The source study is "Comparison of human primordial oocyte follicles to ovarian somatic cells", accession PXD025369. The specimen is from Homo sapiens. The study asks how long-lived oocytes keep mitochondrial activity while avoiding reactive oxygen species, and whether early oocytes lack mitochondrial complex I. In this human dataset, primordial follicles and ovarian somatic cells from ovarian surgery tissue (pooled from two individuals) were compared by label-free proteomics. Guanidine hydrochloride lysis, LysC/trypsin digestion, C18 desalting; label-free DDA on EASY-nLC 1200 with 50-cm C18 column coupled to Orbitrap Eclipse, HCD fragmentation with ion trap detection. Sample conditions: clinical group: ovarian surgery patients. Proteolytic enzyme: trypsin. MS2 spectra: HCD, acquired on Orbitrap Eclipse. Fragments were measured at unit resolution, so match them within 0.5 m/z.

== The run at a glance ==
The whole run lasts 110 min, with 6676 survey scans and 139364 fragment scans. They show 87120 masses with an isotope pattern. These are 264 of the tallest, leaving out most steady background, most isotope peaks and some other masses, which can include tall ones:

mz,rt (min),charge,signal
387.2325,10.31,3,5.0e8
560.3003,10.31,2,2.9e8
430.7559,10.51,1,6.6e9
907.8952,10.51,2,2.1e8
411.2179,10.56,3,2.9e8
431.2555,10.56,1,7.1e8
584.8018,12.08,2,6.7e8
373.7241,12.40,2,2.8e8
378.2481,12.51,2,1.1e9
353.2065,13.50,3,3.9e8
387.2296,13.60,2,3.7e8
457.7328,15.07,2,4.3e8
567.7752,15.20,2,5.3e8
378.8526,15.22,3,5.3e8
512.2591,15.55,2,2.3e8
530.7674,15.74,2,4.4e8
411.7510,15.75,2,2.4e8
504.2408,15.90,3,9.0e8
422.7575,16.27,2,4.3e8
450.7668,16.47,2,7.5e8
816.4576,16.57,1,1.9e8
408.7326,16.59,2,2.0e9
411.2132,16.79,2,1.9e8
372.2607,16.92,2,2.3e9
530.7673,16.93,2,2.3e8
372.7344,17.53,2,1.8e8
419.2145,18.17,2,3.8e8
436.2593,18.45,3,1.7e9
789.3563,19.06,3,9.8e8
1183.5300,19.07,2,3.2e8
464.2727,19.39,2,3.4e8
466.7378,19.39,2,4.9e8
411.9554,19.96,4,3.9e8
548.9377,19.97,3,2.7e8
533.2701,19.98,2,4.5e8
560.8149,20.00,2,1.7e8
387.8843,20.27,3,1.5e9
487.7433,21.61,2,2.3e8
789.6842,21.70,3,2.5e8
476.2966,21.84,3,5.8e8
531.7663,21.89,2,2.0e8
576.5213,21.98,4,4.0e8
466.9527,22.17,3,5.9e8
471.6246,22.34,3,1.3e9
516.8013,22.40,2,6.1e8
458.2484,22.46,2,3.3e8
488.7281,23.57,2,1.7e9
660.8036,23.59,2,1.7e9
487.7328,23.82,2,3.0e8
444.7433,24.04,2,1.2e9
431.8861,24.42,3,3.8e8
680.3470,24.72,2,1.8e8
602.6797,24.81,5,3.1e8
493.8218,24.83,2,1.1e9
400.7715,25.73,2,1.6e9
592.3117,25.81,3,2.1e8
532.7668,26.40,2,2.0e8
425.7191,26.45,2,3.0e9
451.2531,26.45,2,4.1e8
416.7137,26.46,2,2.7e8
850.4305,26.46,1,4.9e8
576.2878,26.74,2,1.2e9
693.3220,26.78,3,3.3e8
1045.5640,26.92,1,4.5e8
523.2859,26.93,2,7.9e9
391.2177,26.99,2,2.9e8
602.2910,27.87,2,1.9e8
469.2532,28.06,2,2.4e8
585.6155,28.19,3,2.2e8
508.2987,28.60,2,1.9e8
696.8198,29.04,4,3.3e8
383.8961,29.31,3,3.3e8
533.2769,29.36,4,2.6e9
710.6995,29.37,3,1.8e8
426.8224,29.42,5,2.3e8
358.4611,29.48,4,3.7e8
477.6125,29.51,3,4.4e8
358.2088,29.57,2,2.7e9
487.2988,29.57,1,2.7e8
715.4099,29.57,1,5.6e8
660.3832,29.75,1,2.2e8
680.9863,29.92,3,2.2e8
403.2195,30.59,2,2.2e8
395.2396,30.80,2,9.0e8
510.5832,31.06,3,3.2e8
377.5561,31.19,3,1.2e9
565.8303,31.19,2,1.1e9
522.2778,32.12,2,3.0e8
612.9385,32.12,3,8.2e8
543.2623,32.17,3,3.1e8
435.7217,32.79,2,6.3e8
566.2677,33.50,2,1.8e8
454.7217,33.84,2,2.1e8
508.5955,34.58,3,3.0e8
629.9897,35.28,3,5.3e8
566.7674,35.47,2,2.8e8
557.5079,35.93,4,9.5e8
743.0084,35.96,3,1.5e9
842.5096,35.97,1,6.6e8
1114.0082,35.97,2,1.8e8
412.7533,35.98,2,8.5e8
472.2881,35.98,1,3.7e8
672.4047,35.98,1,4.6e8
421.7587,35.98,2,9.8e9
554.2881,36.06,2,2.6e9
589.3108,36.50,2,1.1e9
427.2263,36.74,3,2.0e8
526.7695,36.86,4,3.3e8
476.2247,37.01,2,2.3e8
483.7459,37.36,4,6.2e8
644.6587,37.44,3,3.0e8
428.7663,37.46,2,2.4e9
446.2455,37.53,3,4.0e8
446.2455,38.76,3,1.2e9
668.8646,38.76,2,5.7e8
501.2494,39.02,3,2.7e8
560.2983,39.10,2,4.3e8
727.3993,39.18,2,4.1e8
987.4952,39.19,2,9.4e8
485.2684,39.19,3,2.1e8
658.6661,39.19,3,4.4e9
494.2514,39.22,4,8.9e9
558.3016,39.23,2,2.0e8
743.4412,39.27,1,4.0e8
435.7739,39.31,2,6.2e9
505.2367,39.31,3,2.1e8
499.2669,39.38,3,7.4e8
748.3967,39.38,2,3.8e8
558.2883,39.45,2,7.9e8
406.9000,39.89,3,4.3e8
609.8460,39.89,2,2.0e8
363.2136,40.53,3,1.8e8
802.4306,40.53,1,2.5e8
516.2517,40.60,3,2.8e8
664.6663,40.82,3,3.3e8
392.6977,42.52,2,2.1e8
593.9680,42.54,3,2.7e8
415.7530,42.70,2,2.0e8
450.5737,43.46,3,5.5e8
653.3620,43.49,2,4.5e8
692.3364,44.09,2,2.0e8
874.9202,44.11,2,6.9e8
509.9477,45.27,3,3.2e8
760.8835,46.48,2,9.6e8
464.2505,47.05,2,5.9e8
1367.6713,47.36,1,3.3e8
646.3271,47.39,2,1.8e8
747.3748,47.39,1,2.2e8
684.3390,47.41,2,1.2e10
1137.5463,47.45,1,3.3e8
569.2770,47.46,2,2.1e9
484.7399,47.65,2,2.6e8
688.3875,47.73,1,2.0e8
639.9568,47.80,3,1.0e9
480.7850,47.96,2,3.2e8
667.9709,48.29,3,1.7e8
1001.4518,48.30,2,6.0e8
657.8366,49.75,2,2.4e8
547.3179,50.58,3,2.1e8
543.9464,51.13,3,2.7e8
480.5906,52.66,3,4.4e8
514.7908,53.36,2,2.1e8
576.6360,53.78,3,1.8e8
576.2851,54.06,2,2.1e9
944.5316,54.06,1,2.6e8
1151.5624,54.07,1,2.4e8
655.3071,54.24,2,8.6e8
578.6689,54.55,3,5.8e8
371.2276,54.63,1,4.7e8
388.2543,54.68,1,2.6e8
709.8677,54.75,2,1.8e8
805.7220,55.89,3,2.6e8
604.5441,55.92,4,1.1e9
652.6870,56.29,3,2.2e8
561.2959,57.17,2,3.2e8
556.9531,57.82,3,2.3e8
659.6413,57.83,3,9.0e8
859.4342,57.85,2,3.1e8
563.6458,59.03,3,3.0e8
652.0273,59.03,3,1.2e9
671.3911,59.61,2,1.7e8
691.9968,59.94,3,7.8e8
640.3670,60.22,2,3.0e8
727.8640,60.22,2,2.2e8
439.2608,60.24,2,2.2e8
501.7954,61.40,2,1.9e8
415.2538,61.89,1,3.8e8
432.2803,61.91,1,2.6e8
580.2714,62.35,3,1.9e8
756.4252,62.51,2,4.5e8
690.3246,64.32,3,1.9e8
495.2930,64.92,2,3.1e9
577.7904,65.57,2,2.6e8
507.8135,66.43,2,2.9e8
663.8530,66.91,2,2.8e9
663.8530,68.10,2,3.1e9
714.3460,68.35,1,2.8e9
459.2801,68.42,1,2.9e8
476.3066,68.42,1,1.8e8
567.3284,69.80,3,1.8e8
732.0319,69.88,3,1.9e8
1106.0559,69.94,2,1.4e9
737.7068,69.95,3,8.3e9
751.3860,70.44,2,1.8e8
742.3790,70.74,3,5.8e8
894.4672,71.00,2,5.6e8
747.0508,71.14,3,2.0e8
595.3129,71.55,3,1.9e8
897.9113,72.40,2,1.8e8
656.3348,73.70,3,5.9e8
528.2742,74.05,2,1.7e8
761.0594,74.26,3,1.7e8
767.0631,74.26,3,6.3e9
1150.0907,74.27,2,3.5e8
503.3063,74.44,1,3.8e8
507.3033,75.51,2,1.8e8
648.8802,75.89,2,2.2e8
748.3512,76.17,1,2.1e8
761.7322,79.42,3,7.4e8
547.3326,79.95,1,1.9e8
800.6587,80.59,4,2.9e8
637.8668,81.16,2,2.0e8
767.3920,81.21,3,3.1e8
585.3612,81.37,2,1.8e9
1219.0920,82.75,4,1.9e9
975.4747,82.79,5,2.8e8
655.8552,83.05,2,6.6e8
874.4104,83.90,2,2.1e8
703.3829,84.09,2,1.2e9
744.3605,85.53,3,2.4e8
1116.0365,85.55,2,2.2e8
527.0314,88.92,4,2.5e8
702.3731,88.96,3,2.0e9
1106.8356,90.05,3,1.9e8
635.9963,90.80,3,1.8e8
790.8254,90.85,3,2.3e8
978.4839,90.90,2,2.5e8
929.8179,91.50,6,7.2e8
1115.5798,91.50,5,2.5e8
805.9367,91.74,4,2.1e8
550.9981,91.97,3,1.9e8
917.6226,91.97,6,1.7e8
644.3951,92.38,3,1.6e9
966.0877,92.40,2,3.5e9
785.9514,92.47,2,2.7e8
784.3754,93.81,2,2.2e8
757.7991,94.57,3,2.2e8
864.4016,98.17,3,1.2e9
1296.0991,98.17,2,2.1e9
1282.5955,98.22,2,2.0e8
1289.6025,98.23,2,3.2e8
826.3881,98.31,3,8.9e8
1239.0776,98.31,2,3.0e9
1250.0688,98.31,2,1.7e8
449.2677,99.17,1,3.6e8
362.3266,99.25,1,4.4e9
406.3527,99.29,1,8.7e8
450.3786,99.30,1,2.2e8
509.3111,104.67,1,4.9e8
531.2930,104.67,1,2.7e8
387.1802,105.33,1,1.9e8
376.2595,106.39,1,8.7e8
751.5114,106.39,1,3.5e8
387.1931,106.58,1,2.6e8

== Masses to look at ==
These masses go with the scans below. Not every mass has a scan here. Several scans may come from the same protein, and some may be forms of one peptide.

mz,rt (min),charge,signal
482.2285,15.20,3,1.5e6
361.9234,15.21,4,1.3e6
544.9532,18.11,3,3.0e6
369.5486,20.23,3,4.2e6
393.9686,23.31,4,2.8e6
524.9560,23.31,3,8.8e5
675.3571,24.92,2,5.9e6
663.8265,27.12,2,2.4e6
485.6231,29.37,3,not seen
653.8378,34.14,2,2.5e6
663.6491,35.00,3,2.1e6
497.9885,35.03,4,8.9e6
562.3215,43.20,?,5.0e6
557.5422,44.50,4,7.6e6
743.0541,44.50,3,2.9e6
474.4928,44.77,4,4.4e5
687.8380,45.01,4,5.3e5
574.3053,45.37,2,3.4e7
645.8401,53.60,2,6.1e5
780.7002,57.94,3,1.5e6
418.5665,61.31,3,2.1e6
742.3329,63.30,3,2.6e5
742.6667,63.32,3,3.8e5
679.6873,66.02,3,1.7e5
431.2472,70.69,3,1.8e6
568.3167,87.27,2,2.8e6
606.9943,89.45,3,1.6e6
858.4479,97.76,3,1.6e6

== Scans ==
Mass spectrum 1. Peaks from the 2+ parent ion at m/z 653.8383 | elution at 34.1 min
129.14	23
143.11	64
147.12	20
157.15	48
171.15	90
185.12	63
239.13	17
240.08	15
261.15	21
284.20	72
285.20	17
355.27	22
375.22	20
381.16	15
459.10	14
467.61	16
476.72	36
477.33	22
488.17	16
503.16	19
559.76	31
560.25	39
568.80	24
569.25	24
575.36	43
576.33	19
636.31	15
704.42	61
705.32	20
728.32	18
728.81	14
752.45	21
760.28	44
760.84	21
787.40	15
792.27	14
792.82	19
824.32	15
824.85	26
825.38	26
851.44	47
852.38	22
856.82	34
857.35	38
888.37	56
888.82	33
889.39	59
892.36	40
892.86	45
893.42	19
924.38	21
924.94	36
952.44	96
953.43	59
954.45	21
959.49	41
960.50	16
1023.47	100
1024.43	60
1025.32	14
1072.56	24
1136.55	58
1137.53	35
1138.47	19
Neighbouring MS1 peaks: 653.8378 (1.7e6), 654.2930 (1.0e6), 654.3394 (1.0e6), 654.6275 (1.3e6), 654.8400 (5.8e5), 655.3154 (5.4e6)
Rank 1: AVLATM(+15.99)ESLNGGK
Certainty: 99%
Peak labels: y1-H2O = 129.14; a2 = 143.11; y1 = 147.12; b2 = 171.15; y3 = 261.15; b3 = 284.20; b4 = 355.27; y4 = 375.22; y9++ = 476.72; y5 = 488.17; y11++ = 568.80; y6 = 575.36; y6 iso1 = 576.33; y7 = 704.42; y7 iso1 = 705.32; y8 = 851.44; y8 iso1 = 852.38; y9 = 952.44; y9 iso1 = 953.43; y10 = 1023.47; y10 iso1 = 1024.43; y11 = 1136.55; y11 iso1 = 1137.53

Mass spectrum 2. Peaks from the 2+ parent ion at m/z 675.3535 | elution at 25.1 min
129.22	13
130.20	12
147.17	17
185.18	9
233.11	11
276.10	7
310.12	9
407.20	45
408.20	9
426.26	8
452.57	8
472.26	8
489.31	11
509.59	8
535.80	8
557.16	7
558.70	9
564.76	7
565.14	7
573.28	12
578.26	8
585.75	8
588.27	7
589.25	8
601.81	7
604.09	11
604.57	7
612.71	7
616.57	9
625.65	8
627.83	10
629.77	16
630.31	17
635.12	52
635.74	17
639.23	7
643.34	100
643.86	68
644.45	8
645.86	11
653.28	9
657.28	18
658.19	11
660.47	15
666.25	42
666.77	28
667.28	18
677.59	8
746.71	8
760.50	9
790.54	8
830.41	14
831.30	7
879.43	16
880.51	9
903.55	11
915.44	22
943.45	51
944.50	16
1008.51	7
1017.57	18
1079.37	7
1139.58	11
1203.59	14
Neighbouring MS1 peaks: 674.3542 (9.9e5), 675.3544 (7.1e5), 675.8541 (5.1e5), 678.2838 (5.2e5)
Rank 1: M(+15.99)GQNLNRIPYK
Certainty: 99%
Peak labels: y1 = 147.17; y2 = 310.12; y3 = 407.20; y3 iso1 = 408.20; y7++ = 452.57; b8++ = 472.26; y9++ = 573.28; y10++ = 601.81; b6-NH3 = 657.28; precursor-H2O++ = 666.25; y6 = 790.54; b7 = 830.41; b7 iso1 = 831.30; y7 = 903.55; a8 = 915.44; b8 = 943.45; b8 iso1 = 944.50; y8 = 1017.57; b10 = 1203.59

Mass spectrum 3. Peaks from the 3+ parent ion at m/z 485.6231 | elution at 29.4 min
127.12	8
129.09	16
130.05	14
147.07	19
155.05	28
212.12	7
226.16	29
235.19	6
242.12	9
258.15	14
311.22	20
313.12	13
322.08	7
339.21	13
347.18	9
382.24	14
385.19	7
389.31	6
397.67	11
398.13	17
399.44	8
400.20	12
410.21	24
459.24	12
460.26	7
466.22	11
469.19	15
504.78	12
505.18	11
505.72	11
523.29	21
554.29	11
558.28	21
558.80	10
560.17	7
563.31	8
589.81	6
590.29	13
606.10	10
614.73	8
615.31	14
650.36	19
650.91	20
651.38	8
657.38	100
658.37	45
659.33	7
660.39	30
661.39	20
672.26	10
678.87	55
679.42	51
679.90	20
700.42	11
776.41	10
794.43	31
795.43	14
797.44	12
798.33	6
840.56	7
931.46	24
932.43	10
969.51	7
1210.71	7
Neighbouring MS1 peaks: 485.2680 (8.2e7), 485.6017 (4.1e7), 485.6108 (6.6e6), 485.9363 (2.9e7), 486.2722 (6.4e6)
Rank 1: KPLLAIGFYLYR at M+1
Certainty: 20%
Not ruled out: KPPVREGTSRSLK (15%)
Another sequence also explains some of the peaks.
Peak labels, assuming the first: b2 = 226.16; a3 = 311.22; b3-NH3 = 322.08; b3 = 339.21; b7++ = 347.18; y7++ = 466.22; b5 = 523.29; y9++ = 558.28; y10++ = 615.31; b8 = 840.56; y7 = 931.46; y7 iso1 = 932.43

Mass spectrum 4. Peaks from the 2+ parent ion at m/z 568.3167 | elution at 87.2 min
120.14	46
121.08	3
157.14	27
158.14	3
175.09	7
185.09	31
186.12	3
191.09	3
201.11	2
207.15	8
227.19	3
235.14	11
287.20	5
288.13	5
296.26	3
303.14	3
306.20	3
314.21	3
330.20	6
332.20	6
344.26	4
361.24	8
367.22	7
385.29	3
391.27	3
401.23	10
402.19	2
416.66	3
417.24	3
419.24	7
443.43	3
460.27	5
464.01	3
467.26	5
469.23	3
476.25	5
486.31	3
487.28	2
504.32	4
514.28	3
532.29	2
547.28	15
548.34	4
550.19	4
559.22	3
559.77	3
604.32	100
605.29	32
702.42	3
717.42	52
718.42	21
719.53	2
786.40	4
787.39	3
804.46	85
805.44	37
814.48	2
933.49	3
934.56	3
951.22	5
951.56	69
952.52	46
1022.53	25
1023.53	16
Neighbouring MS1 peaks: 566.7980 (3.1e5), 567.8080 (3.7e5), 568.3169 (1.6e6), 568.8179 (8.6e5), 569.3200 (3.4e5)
Rank 1: LAFSLGSVWR
Certainty: 99%
Peak labels: imm(F) = 120.14; a2 or y1-H2O = 157.14; y1 = 175.09; b2 = 185.09; b3-H2O = 314.21; b3 = 332.20; y2-NH3 = 344.26; y2 = 361.24; a4 = 391.27; b4-H2O = 401.23; b4-H2O iso1 = 402.19; b4 = 419.24; y3 = 460.27; y8++ = 476.25; a5 = 504.32; b5-H2O = 514.28; b5 = 532.29; y4 = 547.28; y4 iso1 = 548.34; y5 = 604.32; y5 iso1 = 605.29; y6 = 717.42; y6 iso1 = 718.42; y7-H2O = 786.40; y7 = 804.46; y7 iso1 = 805.44; y8 = 951.56; y8 iso1 = 952.52; y9 = 1022.53; y9 iso1 = 1023.53

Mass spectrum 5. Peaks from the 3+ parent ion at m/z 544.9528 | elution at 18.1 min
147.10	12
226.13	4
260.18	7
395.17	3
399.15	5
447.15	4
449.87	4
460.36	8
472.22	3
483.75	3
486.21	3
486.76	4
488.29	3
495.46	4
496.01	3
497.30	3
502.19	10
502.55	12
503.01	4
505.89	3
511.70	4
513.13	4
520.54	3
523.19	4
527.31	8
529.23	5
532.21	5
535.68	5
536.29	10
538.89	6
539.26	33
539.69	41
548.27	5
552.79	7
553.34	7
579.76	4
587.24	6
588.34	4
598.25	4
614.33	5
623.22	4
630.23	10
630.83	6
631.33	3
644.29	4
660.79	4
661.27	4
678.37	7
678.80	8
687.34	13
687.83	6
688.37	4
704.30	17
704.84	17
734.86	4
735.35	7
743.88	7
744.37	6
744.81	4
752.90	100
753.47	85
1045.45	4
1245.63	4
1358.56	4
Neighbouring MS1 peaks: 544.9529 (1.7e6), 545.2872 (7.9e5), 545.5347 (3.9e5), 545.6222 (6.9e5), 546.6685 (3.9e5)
Rank 1: KPSSEERETEISLK
Certainty: 99%
Peak labels: y1 = 147.10; b2 = 226.13; y2 = 260.18; y4 = 460.36; b8++ = 472.22; y8++ = 488.29; y13+++ = 502.55; b5 = 529.23; precursor-H2O+++ = 539.26; y9++ = 552.79; b10++ = 587.24; a6 = 630.23; y11++ = 660.79; b12-NH3++ or b12-H2O++ = 678.80; b12++ = 687.34; y12++ = 704.30; y13++ = 752.90

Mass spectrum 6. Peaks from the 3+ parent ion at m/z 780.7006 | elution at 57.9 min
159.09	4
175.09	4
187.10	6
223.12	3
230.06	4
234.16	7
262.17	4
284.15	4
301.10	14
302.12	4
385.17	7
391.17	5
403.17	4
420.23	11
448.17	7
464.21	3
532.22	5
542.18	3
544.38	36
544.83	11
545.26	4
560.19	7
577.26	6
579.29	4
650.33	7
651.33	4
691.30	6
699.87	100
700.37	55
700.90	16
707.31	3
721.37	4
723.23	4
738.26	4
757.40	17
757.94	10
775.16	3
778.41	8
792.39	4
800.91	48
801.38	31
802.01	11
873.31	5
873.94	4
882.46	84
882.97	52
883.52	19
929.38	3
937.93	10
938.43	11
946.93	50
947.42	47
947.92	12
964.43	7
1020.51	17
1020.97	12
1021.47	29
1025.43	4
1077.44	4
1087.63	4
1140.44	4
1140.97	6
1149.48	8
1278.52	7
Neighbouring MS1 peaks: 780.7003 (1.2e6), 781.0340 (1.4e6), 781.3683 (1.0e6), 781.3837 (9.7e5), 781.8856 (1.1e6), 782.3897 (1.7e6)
Rank 1: ADNFEYSDPVDGSISRNQGLR
Certainty: 99%
Peak labels: a2 = 159.09; y1 = 175.09; b2 = 187.10; b3-NH3 = 284.15; b3 = 301.10; a4 = 420.23; b4 = 448.17; y10++ = 544.38; b5-NH3 = 560.19; b5 = 577.26; y13++ = 700.37; b6-NH3 = 723.23; y14++ or y20+++ = 757.40; y15++ = 800.91; y16++ = 882.46; y17-H2O++ = 937.93; y17++ = 946.93; y18++ = 1020.51; b9-H2O = 1021.47; y19++ = 1077.44; y10 = 1087.63

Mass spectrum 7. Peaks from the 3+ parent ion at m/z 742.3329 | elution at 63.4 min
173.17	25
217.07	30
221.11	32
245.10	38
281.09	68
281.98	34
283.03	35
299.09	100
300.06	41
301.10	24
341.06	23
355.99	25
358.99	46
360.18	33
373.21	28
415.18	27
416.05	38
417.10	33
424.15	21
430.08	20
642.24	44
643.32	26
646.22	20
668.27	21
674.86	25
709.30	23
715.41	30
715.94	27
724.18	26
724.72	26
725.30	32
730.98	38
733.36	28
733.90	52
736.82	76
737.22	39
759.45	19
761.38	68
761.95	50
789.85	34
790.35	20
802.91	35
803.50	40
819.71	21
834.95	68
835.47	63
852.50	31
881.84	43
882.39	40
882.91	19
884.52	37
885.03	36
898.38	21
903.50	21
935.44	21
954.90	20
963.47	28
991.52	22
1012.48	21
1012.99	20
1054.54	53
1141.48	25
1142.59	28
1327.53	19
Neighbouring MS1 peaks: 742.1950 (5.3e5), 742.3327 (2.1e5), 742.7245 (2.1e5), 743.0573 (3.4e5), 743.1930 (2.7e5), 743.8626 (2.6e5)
Rank 1: DEAM(+15.99)AIGGHWSPSLDGPDPEK
Certainty: 90%
Peak labels: a2 = 217.07; b2 = 245.10; y3 = 373.21; y6 = 642.24; b8 or y14++ = 761.38; y15++ = 789.85; y17++ = 881.84; b9 = 898.38; y10 = 1054.54; y11 = 1141.48; y12 = 1327.53

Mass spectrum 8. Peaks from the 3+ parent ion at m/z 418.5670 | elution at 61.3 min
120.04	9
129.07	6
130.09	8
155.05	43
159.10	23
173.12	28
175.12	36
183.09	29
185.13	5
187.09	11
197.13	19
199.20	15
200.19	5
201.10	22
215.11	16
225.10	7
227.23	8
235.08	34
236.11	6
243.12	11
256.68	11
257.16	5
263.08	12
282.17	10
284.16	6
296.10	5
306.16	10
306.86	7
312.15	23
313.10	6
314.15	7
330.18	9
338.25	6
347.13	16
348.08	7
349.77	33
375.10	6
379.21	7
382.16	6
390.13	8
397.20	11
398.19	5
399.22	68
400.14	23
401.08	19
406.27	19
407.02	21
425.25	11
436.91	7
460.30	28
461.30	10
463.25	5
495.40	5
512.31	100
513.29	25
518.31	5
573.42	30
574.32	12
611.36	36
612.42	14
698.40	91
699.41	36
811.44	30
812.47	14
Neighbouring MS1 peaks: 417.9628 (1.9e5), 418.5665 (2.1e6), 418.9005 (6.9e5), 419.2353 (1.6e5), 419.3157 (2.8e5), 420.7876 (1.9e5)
Rank 1: EAEILSVLSHR
Certainty: 99%
Peak labels: a2 = 173.12; y1 = 175.12; b2-H2O = 183.09; b2 = 201.10; y4++ = 256.68; y5++ = 306.16; y2 = 312.15; b3 = 330.18; y6++ = 349.77; y3-NH3 = 382.16; y3 = 399.22; y3 iso1 = 400.14; y7++ = 406.27; b4-H2O = 425.25; y4 = 512.31; y4 iso1 = 513.29; y9-H2O++ = 518.31; y5 = 611.36; y5 iso1 = 612.42; y6 = 698.40; y6 iso1 = 699.41; y7 = 811.44; y7 iso1 = 812.47

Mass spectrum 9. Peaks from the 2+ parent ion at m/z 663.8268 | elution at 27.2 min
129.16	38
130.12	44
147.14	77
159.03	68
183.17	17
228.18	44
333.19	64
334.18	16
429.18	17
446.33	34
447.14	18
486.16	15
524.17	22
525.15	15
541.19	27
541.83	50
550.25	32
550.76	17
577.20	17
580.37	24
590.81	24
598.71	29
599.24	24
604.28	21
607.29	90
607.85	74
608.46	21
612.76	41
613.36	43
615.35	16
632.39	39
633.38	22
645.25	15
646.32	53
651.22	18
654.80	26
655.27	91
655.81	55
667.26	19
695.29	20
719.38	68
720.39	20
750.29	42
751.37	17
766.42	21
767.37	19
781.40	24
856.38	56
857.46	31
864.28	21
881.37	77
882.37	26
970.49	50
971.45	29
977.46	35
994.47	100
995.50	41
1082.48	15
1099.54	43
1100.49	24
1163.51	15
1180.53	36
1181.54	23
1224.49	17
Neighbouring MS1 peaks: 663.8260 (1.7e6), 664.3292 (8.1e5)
Rank 1: LNENHSGELWK
Certainty: 99%
Peak labels: y1-H2O = 129.16; y1 = 147.14; imm(W) = 159.03; b2 = 228.18; y2 = 333.19; y3-NH3 or y7++ = 429.18; y3 = 446.33; y9++ = 550.25; b10++ = 590.81; y10++ = 607.29; y5-NH3 = 615.35; y5 = 632.39; precursor-H2O++ = 654.80; precursor-NH3++ = 655.81; b6 = 695.29; y6 = 719.38; y6 iso1 = 720.39; y7 = 856.38; y7 iso1 = 857.46; b8-NH3 = 864.28; b8 = 881.37; b8 iso1 = 882.37; y8 = 970.49; y8 iso1 = 971.45; b9-NH3 = 977.46; b9 = 994.47; b9 iso1 = 995.50; y9-NH3 = 1082.48; y9 = 1099.54; y9 iso1 = 1100.49; b10-NH3 = 1163.51; b10 = 1180.53; b10 iso1 = 1181.54

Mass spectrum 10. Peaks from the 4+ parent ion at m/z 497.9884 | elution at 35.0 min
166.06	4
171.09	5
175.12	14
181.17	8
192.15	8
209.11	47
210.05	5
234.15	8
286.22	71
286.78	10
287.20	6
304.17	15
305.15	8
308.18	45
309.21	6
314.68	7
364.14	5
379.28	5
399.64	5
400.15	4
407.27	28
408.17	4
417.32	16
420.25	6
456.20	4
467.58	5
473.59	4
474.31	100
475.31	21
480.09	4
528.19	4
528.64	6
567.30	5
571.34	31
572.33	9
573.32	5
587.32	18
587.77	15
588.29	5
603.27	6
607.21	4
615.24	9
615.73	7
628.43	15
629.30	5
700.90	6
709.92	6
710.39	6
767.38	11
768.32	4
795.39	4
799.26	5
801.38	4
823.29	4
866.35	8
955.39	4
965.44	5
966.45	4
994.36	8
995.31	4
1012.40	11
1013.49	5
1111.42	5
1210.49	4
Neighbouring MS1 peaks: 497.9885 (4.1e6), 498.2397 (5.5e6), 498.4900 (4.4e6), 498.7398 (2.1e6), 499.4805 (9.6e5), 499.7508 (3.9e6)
Rank 1: TWADVENLNSQNEAELR
Certainty: 90%
Peak labels: y1 = 175.12; y3++ = 209.11; y3 = 417.32; y10++ = 587.32

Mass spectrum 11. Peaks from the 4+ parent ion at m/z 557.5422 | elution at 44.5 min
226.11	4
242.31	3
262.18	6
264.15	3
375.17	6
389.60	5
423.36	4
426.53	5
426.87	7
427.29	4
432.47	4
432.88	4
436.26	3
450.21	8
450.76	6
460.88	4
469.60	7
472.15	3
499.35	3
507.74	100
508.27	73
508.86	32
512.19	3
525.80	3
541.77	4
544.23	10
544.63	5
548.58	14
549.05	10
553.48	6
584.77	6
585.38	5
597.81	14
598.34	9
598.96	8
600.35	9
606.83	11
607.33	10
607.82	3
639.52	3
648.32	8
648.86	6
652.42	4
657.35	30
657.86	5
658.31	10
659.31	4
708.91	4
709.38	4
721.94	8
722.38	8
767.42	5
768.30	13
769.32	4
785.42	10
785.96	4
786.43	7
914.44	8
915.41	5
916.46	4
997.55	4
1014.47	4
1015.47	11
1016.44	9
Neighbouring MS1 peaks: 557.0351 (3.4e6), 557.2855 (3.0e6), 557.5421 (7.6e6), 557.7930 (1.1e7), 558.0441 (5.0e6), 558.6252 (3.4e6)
Rank 1: RRVVGSPFDPTTEQGPQIDK
Certainty: 99%
Peak labels: y2 = 262.18; y3 = 375.17; b9++ = 507.74; b11-H2O++ = 597.81; y5 = 600.35; b11++ = 606.83; b12-H2O++ = 648.32; y6 = 657.35; b13++ = 721.94; y7-H2O = 767.42; y7-NH3 = 768.30; y7-NH3 iso1 = 769.32; y7 = 785.42; b14++ = 785.96; y8 = 914.44; y8 iso1 = 915.41; b9 = 1014.47; y9 = 1015.47

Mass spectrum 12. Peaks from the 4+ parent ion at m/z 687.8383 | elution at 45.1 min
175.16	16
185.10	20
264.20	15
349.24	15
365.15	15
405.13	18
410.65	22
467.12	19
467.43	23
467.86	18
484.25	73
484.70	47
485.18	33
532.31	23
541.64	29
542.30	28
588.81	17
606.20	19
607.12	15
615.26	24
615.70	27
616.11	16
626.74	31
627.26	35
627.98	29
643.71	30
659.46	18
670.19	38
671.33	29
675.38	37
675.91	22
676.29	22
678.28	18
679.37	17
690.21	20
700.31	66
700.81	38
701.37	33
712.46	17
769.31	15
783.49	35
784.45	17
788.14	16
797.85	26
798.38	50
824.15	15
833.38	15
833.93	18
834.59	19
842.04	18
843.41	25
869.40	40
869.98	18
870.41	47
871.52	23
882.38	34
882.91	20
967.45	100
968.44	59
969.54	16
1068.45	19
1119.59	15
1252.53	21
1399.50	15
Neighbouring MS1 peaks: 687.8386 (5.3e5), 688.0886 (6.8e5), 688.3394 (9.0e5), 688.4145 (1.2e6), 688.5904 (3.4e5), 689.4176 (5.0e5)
Rank 1: IGPAESHPHTPQM(+15.99)PPSTPSSSFLTTK
Certainty: 70%
Not ruled out: IGPAESHP(+15.99)HTPQMPPSTPSSSFLTTK (10%); IGPAESHPHTP(+15.99)QMPPSTPSSSFLTTK (10%)
Too few site-determining ions to place the modification firmly.
Peak labels, assuming the first: y3++ = 175.16; y3 = 349.24; b13+++ = 467.43; y9++ = 484.25; b12++ or y12++ = 626.74; y13++ = 675.38; y6-H2O = 678.28; b13++ = 700.31; y7 = 783.49; y7 iso1 = 784.45; b15++ = 797.85; b24+++ = 834.59; y8 = 870.41; y8 iso1 = 871.52; b17-H2O++ = 882.38; y9 = 967.45; y9 iso1 = 968.44; y10 = 1068.45; y12 or b12 = 1252.53; b13 = 1399.50

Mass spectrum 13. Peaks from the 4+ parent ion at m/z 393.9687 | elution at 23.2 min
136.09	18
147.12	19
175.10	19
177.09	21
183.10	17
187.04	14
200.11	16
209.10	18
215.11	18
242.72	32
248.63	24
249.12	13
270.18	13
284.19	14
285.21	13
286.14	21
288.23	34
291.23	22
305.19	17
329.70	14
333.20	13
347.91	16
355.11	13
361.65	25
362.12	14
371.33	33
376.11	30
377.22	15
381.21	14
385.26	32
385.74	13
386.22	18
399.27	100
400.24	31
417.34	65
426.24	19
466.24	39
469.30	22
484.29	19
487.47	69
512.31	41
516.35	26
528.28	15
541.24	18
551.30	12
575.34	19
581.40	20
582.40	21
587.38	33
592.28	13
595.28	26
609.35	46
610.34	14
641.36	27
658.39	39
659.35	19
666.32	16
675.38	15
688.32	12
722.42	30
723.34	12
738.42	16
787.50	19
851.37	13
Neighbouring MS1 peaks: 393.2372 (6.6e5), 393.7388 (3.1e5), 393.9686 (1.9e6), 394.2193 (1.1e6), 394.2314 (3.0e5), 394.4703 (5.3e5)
Rank 1: IERLPLEGNTM(+15.99)RK
Certainty: 99%
Peak labels: y1 = 147.12; b3++ = 200.11; a2 = 215.11; y2-NH3 = 286.14; b5++ = 305.19; y5++ = 333.20; y6++ or b6++ = 361.65; a3 = 371.33; b3-H2O = 381.21; b3 = 399.27; b3 iso1 = 400.24; b7-H2O++ or y7-H2O++ = 417.34; y7++ or b7++ = 426.24; a4 = 484.29; y12+++ = 487.47; b4 = 512.31; y4 = 551.30; a5 = 581.40; b5 = 609.35; b5 iso1 = 610.34; y11++ = 666.32; b6 or y6 = 722.42; y7 = 851.37

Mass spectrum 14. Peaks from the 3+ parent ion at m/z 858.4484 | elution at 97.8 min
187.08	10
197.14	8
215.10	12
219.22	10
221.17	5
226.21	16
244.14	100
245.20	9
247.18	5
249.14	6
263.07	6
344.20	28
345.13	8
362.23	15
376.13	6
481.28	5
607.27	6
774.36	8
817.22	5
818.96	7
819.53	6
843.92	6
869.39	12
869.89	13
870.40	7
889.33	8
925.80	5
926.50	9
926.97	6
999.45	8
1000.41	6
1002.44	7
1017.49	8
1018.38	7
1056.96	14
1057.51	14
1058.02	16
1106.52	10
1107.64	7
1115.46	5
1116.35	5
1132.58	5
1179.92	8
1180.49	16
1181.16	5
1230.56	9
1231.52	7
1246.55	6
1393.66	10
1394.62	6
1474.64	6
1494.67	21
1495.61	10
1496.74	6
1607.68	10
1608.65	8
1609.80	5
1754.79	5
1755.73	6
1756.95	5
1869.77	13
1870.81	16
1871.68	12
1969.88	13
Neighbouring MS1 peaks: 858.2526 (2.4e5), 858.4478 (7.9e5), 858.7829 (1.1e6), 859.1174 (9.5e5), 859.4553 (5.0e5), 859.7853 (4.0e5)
Rank 1: LTFVDFLTYDILDQNRIFDPK
Certainty: 99%
Peak labels: a2 = 187.08; b2-H2O = 197.14; b2 = 215.10; y2-H2O = 226.21; y2 = 244.14; b3-H2O = 344.20; b3 = 362.23; y13++ = 818.96; y14++ = 869.89; y7 = 889.33; y8 = 1017.49; y17++ = 1057.51; y18++ = 1106.52; y9-NH3 = 1115.46; y9 = 1132.58; y19++ = 1180.49; y20++ = 1230.56

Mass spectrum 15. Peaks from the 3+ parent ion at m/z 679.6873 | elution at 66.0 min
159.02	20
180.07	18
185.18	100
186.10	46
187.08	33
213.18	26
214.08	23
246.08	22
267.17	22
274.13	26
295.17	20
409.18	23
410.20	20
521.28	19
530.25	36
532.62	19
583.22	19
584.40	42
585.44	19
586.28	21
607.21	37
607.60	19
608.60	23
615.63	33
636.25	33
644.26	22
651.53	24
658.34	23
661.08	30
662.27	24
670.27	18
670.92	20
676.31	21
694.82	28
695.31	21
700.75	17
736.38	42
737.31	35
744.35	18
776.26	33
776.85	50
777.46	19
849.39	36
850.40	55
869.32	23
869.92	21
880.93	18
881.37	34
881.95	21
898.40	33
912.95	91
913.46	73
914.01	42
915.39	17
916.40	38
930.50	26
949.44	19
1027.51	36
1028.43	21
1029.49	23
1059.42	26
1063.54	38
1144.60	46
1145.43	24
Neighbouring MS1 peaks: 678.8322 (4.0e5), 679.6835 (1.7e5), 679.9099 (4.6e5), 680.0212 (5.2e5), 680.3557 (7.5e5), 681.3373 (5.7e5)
Rank 1: LVSWYTLM(+15.99)EGQEPIARK
Certainty: 99%
Peak labels: imm(W) = 159.02; a2 = 185.18; b2 = 213.18; y5 = 584.40; y5 iso1 = 585.44; y11++ = 644.26; y12++ = 694.82; y13++ = 776.85; y14++ = 869.32; y8 = 898.40; y15++ = 912.95; y9 = 1027.51; y9 iso1 = 1028.43

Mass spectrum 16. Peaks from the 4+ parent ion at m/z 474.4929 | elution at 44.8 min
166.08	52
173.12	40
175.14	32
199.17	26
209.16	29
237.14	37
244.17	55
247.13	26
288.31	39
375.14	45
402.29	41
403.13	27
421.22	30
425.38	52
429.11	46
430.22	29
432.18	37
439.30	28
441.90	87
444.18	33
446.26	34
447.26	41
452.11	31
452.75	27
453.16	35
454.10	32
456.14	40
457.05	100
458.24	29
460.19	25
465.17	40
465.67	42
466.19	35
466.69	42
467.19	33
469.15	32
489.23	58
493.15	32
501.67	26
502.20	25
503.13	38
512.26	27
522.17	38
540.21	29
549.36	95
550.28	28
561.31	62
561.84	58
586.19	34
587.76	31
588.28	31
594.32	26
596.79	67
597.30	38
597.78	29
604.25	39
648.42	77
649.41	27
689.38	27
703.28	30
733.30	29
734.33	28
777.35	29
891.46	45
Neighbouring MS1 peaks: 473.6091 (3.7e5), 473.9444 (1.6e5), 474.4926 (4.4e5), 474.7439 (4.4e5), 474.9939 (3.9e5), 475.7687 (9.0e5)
Rank 1: M(+15.99)FHATVATENEVFRVK
Certainty: 99%
Peak labels: y3 = 402.29; b3 = 432.18; b4 or b9++ = 503.13; y4 = 549.36; y4 iso1 = 550.28; y9++ = 561.31; y10++ = 596.79; b5 = 604.25; y5 = 648.42; y5 iso1 = 649.41; b6 = 703.28; y6 = 777.35; y7 = 891.46

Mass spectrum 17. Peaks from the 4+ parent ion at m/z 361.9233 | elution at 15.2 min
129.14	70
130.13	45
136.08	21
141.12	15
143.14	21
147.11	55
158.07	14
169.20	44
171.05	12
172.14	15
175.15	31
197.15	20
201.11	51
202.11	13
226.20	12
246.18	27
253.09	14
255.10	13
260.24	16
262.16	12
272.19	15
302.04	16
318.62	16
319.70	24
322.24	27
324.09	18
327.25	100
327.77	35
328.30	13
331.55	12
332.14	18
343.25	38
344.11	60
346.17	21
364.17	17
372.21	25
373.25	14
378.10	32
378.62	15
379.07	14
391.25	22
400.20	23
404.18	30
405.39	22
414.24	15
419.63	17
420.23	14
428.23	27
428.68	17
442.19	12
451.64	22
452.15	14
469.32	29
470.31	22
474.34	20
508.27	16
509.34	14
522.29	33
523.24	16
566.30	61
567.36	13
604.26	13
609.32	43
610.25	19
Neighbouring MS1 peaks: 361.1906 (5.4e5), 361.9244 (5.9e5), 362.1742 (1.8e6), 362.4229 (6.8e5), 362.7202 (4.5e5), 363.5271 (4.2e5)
Rank 1: GM(+15.99)HYLHM(+15.99)EAPVK
Certainty: 99%
Peak labels: y1-H2O = 129.14; imm(Y) = 136.08; y1 = 147.11; y2 = 246.18; y3 = 343.25; b6++ = 378.10; y4 or y7++ = 414.24; b7++ = 451.64

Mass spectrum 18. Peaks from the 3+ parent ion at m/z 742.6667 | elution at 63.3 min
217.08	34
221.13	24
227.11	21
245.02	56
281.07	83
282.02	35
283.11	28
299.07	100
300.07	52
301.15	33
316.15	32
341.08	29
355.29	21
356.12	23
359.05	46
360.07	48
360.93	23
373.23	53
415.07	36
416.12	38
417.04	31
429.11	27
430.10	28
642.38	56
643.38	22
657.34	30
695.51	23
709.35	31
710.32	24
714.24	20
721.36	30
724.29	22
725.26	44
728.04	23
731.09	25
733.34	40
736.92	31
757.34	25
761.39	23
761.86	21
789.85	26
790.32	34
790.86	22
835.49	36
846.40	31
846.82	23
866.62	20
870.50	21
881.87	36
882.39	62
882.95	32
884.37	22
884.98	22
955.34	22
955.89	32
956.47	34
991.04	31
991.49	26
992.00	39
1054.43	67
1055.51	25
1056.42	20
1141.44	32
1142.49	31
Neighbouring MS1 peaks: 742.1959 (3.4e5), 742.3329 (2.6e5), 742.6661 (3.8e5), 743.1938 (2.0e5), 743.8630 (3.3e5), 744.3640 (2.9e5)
Rank 1: DEAM(+15.99)AIGGHWSPSLDGPDPEK at M+1
Certainty: 99%
Peak labels: a2 = 217.08; b2-H2O = 227.11; b2 = 245.02; b3 = 316.15; y3-NH3 = 356.12; y3 = 373.23; y6 = 642.38; y6 iso1 = 643.38; y13++ = 733.34; y7 = 757.34; y14++ or b8 = 761.39; y15++ = 790.32; y16++ = 846.40; y8 = 870.50; y17++ = 882.39; y18++ = 955.89; y19++ = 991.04; y10 = 1054.43; y11 = 1141.44

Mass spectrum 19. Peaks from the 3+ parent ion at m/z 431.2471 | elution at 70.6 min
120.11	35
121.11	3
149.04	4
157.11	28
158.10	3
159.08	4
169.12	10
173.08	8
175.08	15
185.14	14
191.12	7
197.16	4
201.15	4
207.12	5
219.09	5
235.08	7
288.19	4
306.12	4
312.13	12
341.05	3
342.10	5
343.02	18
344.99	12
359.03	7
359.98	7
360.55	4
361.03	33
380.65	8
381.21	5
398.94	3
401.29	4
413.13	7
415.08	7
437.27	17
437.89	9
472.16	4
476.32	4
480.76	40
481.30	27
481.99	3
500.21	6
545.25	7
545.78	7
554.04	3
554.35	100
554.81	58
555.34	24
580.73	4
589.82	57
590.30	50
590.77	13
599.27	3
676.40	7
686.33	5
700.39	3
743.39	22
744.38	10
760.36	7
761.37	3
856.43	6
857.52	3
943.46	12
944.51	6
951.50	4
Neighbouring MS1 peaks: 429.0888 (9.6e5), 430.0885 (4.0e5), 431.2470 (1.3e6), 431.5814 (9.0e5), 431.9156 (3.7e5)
Against scan 4, this peptide measures about 156.10 Da heavier. The peaks in common include scan 4's b2 and y1. Shifted by that mass, divided by the ion's charge: scan 4's y5 to 760.36 (y6 here), y8++ to 554.35 (y9++ here).
Rank 1: LAFSLGSVWRR
Certainty: 99%
Peak labels: imm(F) = 120.11; a2 or y1-H2O = 157.11; imm(W) = 159.08; y1 = 175.08; b2 = 185.14; b4-H2O = 401.29; y7++ = 437.27; y8++ = 480.76; y9++ = 554.35; y10++ = 589.82; b7 = 676.40; y6-NH3 = 743.39; y6-NH3 iso1 = 744.38; y6 = 760.36; y6 iso1 = 761.37; b9-H2O or y8-NH3 = 943.46

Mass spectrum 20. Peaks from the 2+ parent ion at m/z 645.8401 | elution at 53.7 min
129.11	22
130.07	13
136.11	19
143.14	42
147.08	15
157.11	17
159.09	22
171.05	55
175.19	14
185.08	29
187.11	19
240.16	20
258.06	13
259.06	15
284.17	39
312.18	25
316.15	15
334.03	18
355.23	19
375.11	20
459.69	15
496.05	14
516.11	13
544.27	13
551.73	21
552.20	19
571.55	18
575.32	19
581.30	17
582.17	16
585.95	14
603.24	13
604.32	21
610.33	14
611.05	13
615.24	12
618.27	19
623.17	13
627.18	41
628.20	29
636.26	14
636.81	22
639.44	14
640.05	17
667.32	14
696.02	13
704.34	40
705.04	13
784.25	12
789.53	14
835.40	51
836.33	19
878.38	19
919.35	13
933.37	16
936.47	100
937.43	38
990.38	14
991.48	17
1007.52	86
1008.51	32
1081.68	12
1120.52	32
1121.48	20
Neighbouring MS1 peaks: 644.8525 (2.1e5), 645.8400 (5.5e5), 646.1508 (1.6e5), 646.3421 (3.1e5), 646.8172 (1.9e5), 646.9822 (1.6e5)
Relative to scan 1, the neutral mass is about 16.00 Da lighter. The peaks in common include scan 1's b2, b3, b4, y1, y4, y6 and y7. Shifted by that mass: that scan's y8 to 835.40, y9 to 936.47, y10 to 1007.52, y11 to 1120.52.
Rank 1: AVLATMESLNGGK
Certainty: 99%
Peak labels: y1-H2O = 129.11; a2 = 143.14; y1 = 147.08; b2 = 171.05; y2-NH3 = 187.11; b3 = 284.17; b4 = 355.23; y4 = 375.11; y6 = 575.32; y12++ = 610.33; precursor-H2O++ = 636.81; y7 = 704.34; y8 = 835.40; y8 iso1 = 836.33; y9 = 936.47; y9 iso1 = 937.43; y10 = 1007.52; y10 iso1 = 1008.51; y11 = 1120.52; y11 iso1 = 1121.48

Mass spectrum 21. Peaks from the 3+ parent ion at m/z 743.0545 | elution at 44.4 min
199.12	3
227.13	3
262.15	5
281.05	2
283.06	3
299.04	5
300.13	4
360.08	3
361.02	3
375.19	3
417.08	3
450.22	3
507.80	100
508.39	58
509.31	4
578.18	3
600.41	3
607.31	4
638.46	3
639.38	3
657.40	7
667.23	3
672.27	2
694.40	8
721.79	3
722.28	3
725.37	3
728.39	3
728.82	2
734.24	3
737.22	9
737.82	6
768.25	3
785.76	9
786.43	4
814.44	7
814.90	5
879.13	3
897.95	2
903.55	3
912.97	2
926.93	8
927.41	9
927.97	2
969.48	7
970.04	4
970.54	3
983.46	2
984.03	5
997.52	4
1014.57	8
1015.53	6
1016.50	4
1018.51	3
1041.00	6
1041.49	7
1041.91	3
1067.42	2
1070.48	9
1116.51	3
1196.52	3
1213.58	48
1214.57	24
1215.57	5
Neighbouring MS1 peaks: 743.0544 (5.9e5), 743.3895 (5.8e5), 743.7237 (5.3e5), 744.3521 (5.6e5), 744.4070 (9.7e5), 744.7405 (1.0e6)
Same neutral mass as scan 11, in a different charge state and at about the same time. The peaks in common include that scan's b9, b9++, b14++, y2, y3 and y5.
Rank 1: RRVVGSPFDPTTEQGPQIDK
Certainty: 99%
Peak labels: y2 = 262.15; y3 = 375.19; b9++ = 507.80; y5 = 600.41; precursor-H2O+++ = 737.22; b14++ = 785.76; b15++ = 814.44; b17++ = 927.41; b9 = 1014.57; b19++ = 1041.00; y10 = 1116.51; y11 = 1213.58; y11 iso1 = 1214.57

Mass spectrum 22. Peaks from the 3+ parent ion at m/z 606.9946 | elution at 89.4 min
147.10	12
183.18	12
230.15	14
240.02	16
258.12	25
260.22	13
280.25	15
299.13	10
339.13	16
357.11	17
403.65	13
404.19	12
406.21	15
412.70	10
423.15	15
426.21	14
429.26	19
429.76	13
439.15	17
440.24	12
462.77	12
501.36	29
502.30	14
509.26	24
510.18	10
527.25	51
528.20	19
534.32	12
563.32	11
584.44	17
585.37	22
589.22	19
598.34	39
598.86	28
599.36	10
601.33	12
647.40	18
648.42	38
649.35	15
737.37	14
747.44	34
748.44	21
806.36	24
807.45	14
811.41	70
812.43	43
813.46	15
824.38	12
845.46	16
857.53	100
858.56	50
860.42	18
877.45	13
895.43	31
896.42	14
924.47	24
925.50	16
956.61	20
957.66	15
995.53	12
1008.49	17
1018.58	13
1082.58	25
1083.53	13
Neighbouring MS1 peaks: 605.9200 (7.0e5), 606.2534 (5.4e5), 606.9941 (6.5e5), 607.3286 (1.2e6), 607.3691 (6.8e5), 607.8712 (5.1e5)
Rank 1: PAEQTPLSALYM(+15.99)GALIK
Certainty: 99%
Peak labels: y1 = 147.10; y2 = 260.22; y7++ = 406.21; b8++ = 412.70; b4 = 426.21; y8++ = 462.77; y5 = 501.36; b5-H2O = 509.26; b5 = 527.25; b5 iso1 = 528.20; y11++ = 598.34; y6 = 648.42; y6 iso1 = 649.35; b7 = 737.37; b8-H2O = 806.36; b8-H2O iso1 = 807.45; y7 = 811.41; y7 iso1 = 812.43; b8 = 824.38; b9-H2O = 877.45; b9 = 895.43; b9 iso1 = 896.42; y8 = 924.47; y8 iso1 = 925.50; y9 = 995.53; b10 = 1008.49; y10 = 1082.58; y10 iso1 = 1083.53

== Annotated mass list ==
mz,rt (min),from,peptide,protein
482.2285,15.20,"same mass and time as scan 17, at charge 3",GM(+15.99)HYLHM(+15.99)EAPVK,MAP3K20 (or a close relative)
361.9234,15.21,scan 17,GM(+15.99)HYLHM(+15.99)EAPVK,MAP3K20 (or a close relative)
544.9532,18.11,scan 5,KPSSEERETEISLK,PSIP1
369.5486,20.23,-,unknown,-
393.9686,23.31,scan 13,IERLPLEGNTM(+15.99)RK,NID1
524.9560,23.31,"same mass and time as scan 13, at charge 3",IERLPLEGNTM(+15.99)RK,NID1
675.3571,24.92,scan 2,M(+15.99)GQNLNRIPYK,ILK
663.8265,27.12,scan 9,LNENHSGELWK,ILK
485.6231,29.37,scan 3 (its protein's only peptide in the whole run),KPLLAIGFYLYR at M+1 (only a guess),"CAPN14, if the peptide is right (rests on one peptide)"
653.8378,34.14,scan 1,AVLATM(+15.99)ESLNGGK,ALDH1A2
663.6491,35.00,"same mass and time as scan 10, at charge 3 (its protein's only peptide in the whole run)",TWADVENLNSQNEAELR,PDE4DIP (rests on one peptide)
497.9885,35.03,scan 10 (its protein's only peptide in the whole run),TWADVENLNSQNEAELR,PDE4DIP (rests on one peptide)
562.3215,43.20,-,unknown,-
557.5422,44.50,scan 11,RRVVGSPFDPTTEQGPQIDK,ALDH1A2
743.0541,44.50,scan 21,RRVVGSPFDPTTEQGPQIDK,ALDH1A2
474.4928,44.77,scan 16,M(+15.99)FHATVATENEVFRVK,IFI16
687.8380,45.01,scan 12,IGPAESHPHTPQM(+15.99)PPSTPSSSFLTTK (site uncertain),IFI16
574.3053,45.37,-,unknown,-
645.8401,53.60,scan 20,AVLATMESLNGGK,ALDH1A2
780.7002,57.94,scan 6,ADNFEYSDPVDGSISRNQGLR,PGM1
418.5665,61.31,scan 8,EAEILSVLSHR,MAP3K20 (or a close relative)
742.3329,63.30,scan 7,DEAM(+15.99)AIGGHWSPSLDGPDPEK,CCAR1
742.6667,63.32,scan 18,DEAM(+15.99)AIGGHWSPSLDGPDPEK at M+1,CCAR1
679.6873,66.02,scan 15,LVSWYTLM(+15.99)EGQEPIARK,USP15
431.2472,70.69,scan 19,LAFSLGSVWRR,ALDH1A2
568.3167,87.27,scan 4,LAFSLGSVWR,ALDH1A2
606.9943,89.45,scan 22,PAEQTPLSALYM(+15.99)GALIK,ALDH1A2
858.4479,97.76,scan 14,LTFVDFLTYDILDQNRIFDPK,GSTM3

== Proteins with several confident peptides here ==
- Scans 1, 4, 11, 19, 20, 21 and 22: 5 peptides of Retinal dehydrogenase 2 (ALDH1A2, O94788). These scans cover residues 86-96, 118-130, 211-227 and 346-365 of its 518 residues.
- Scans 2 and 9: 2 peptides of Scaffold protein ILK (ILK, Q13418). These scans cover residues 155-165 and 199-209 of its 452 residues.
- Scans 8 and 17: 2 peptides of Isoform ZAKbeta of Mitogen-activated protein kinase kinase kinase 20 (MAP3K20, Q9NYL2-2). These scans cover residues 53-63 and 117-128 of its 455 residues. Each could also come from a close relative.
- Scans 12 and 16: 2 peptides of Gamma-interferon-inducible protein 16 (IFI16, Q16666). These scans cover residues 475-500 and 599-614 of its 785 residues.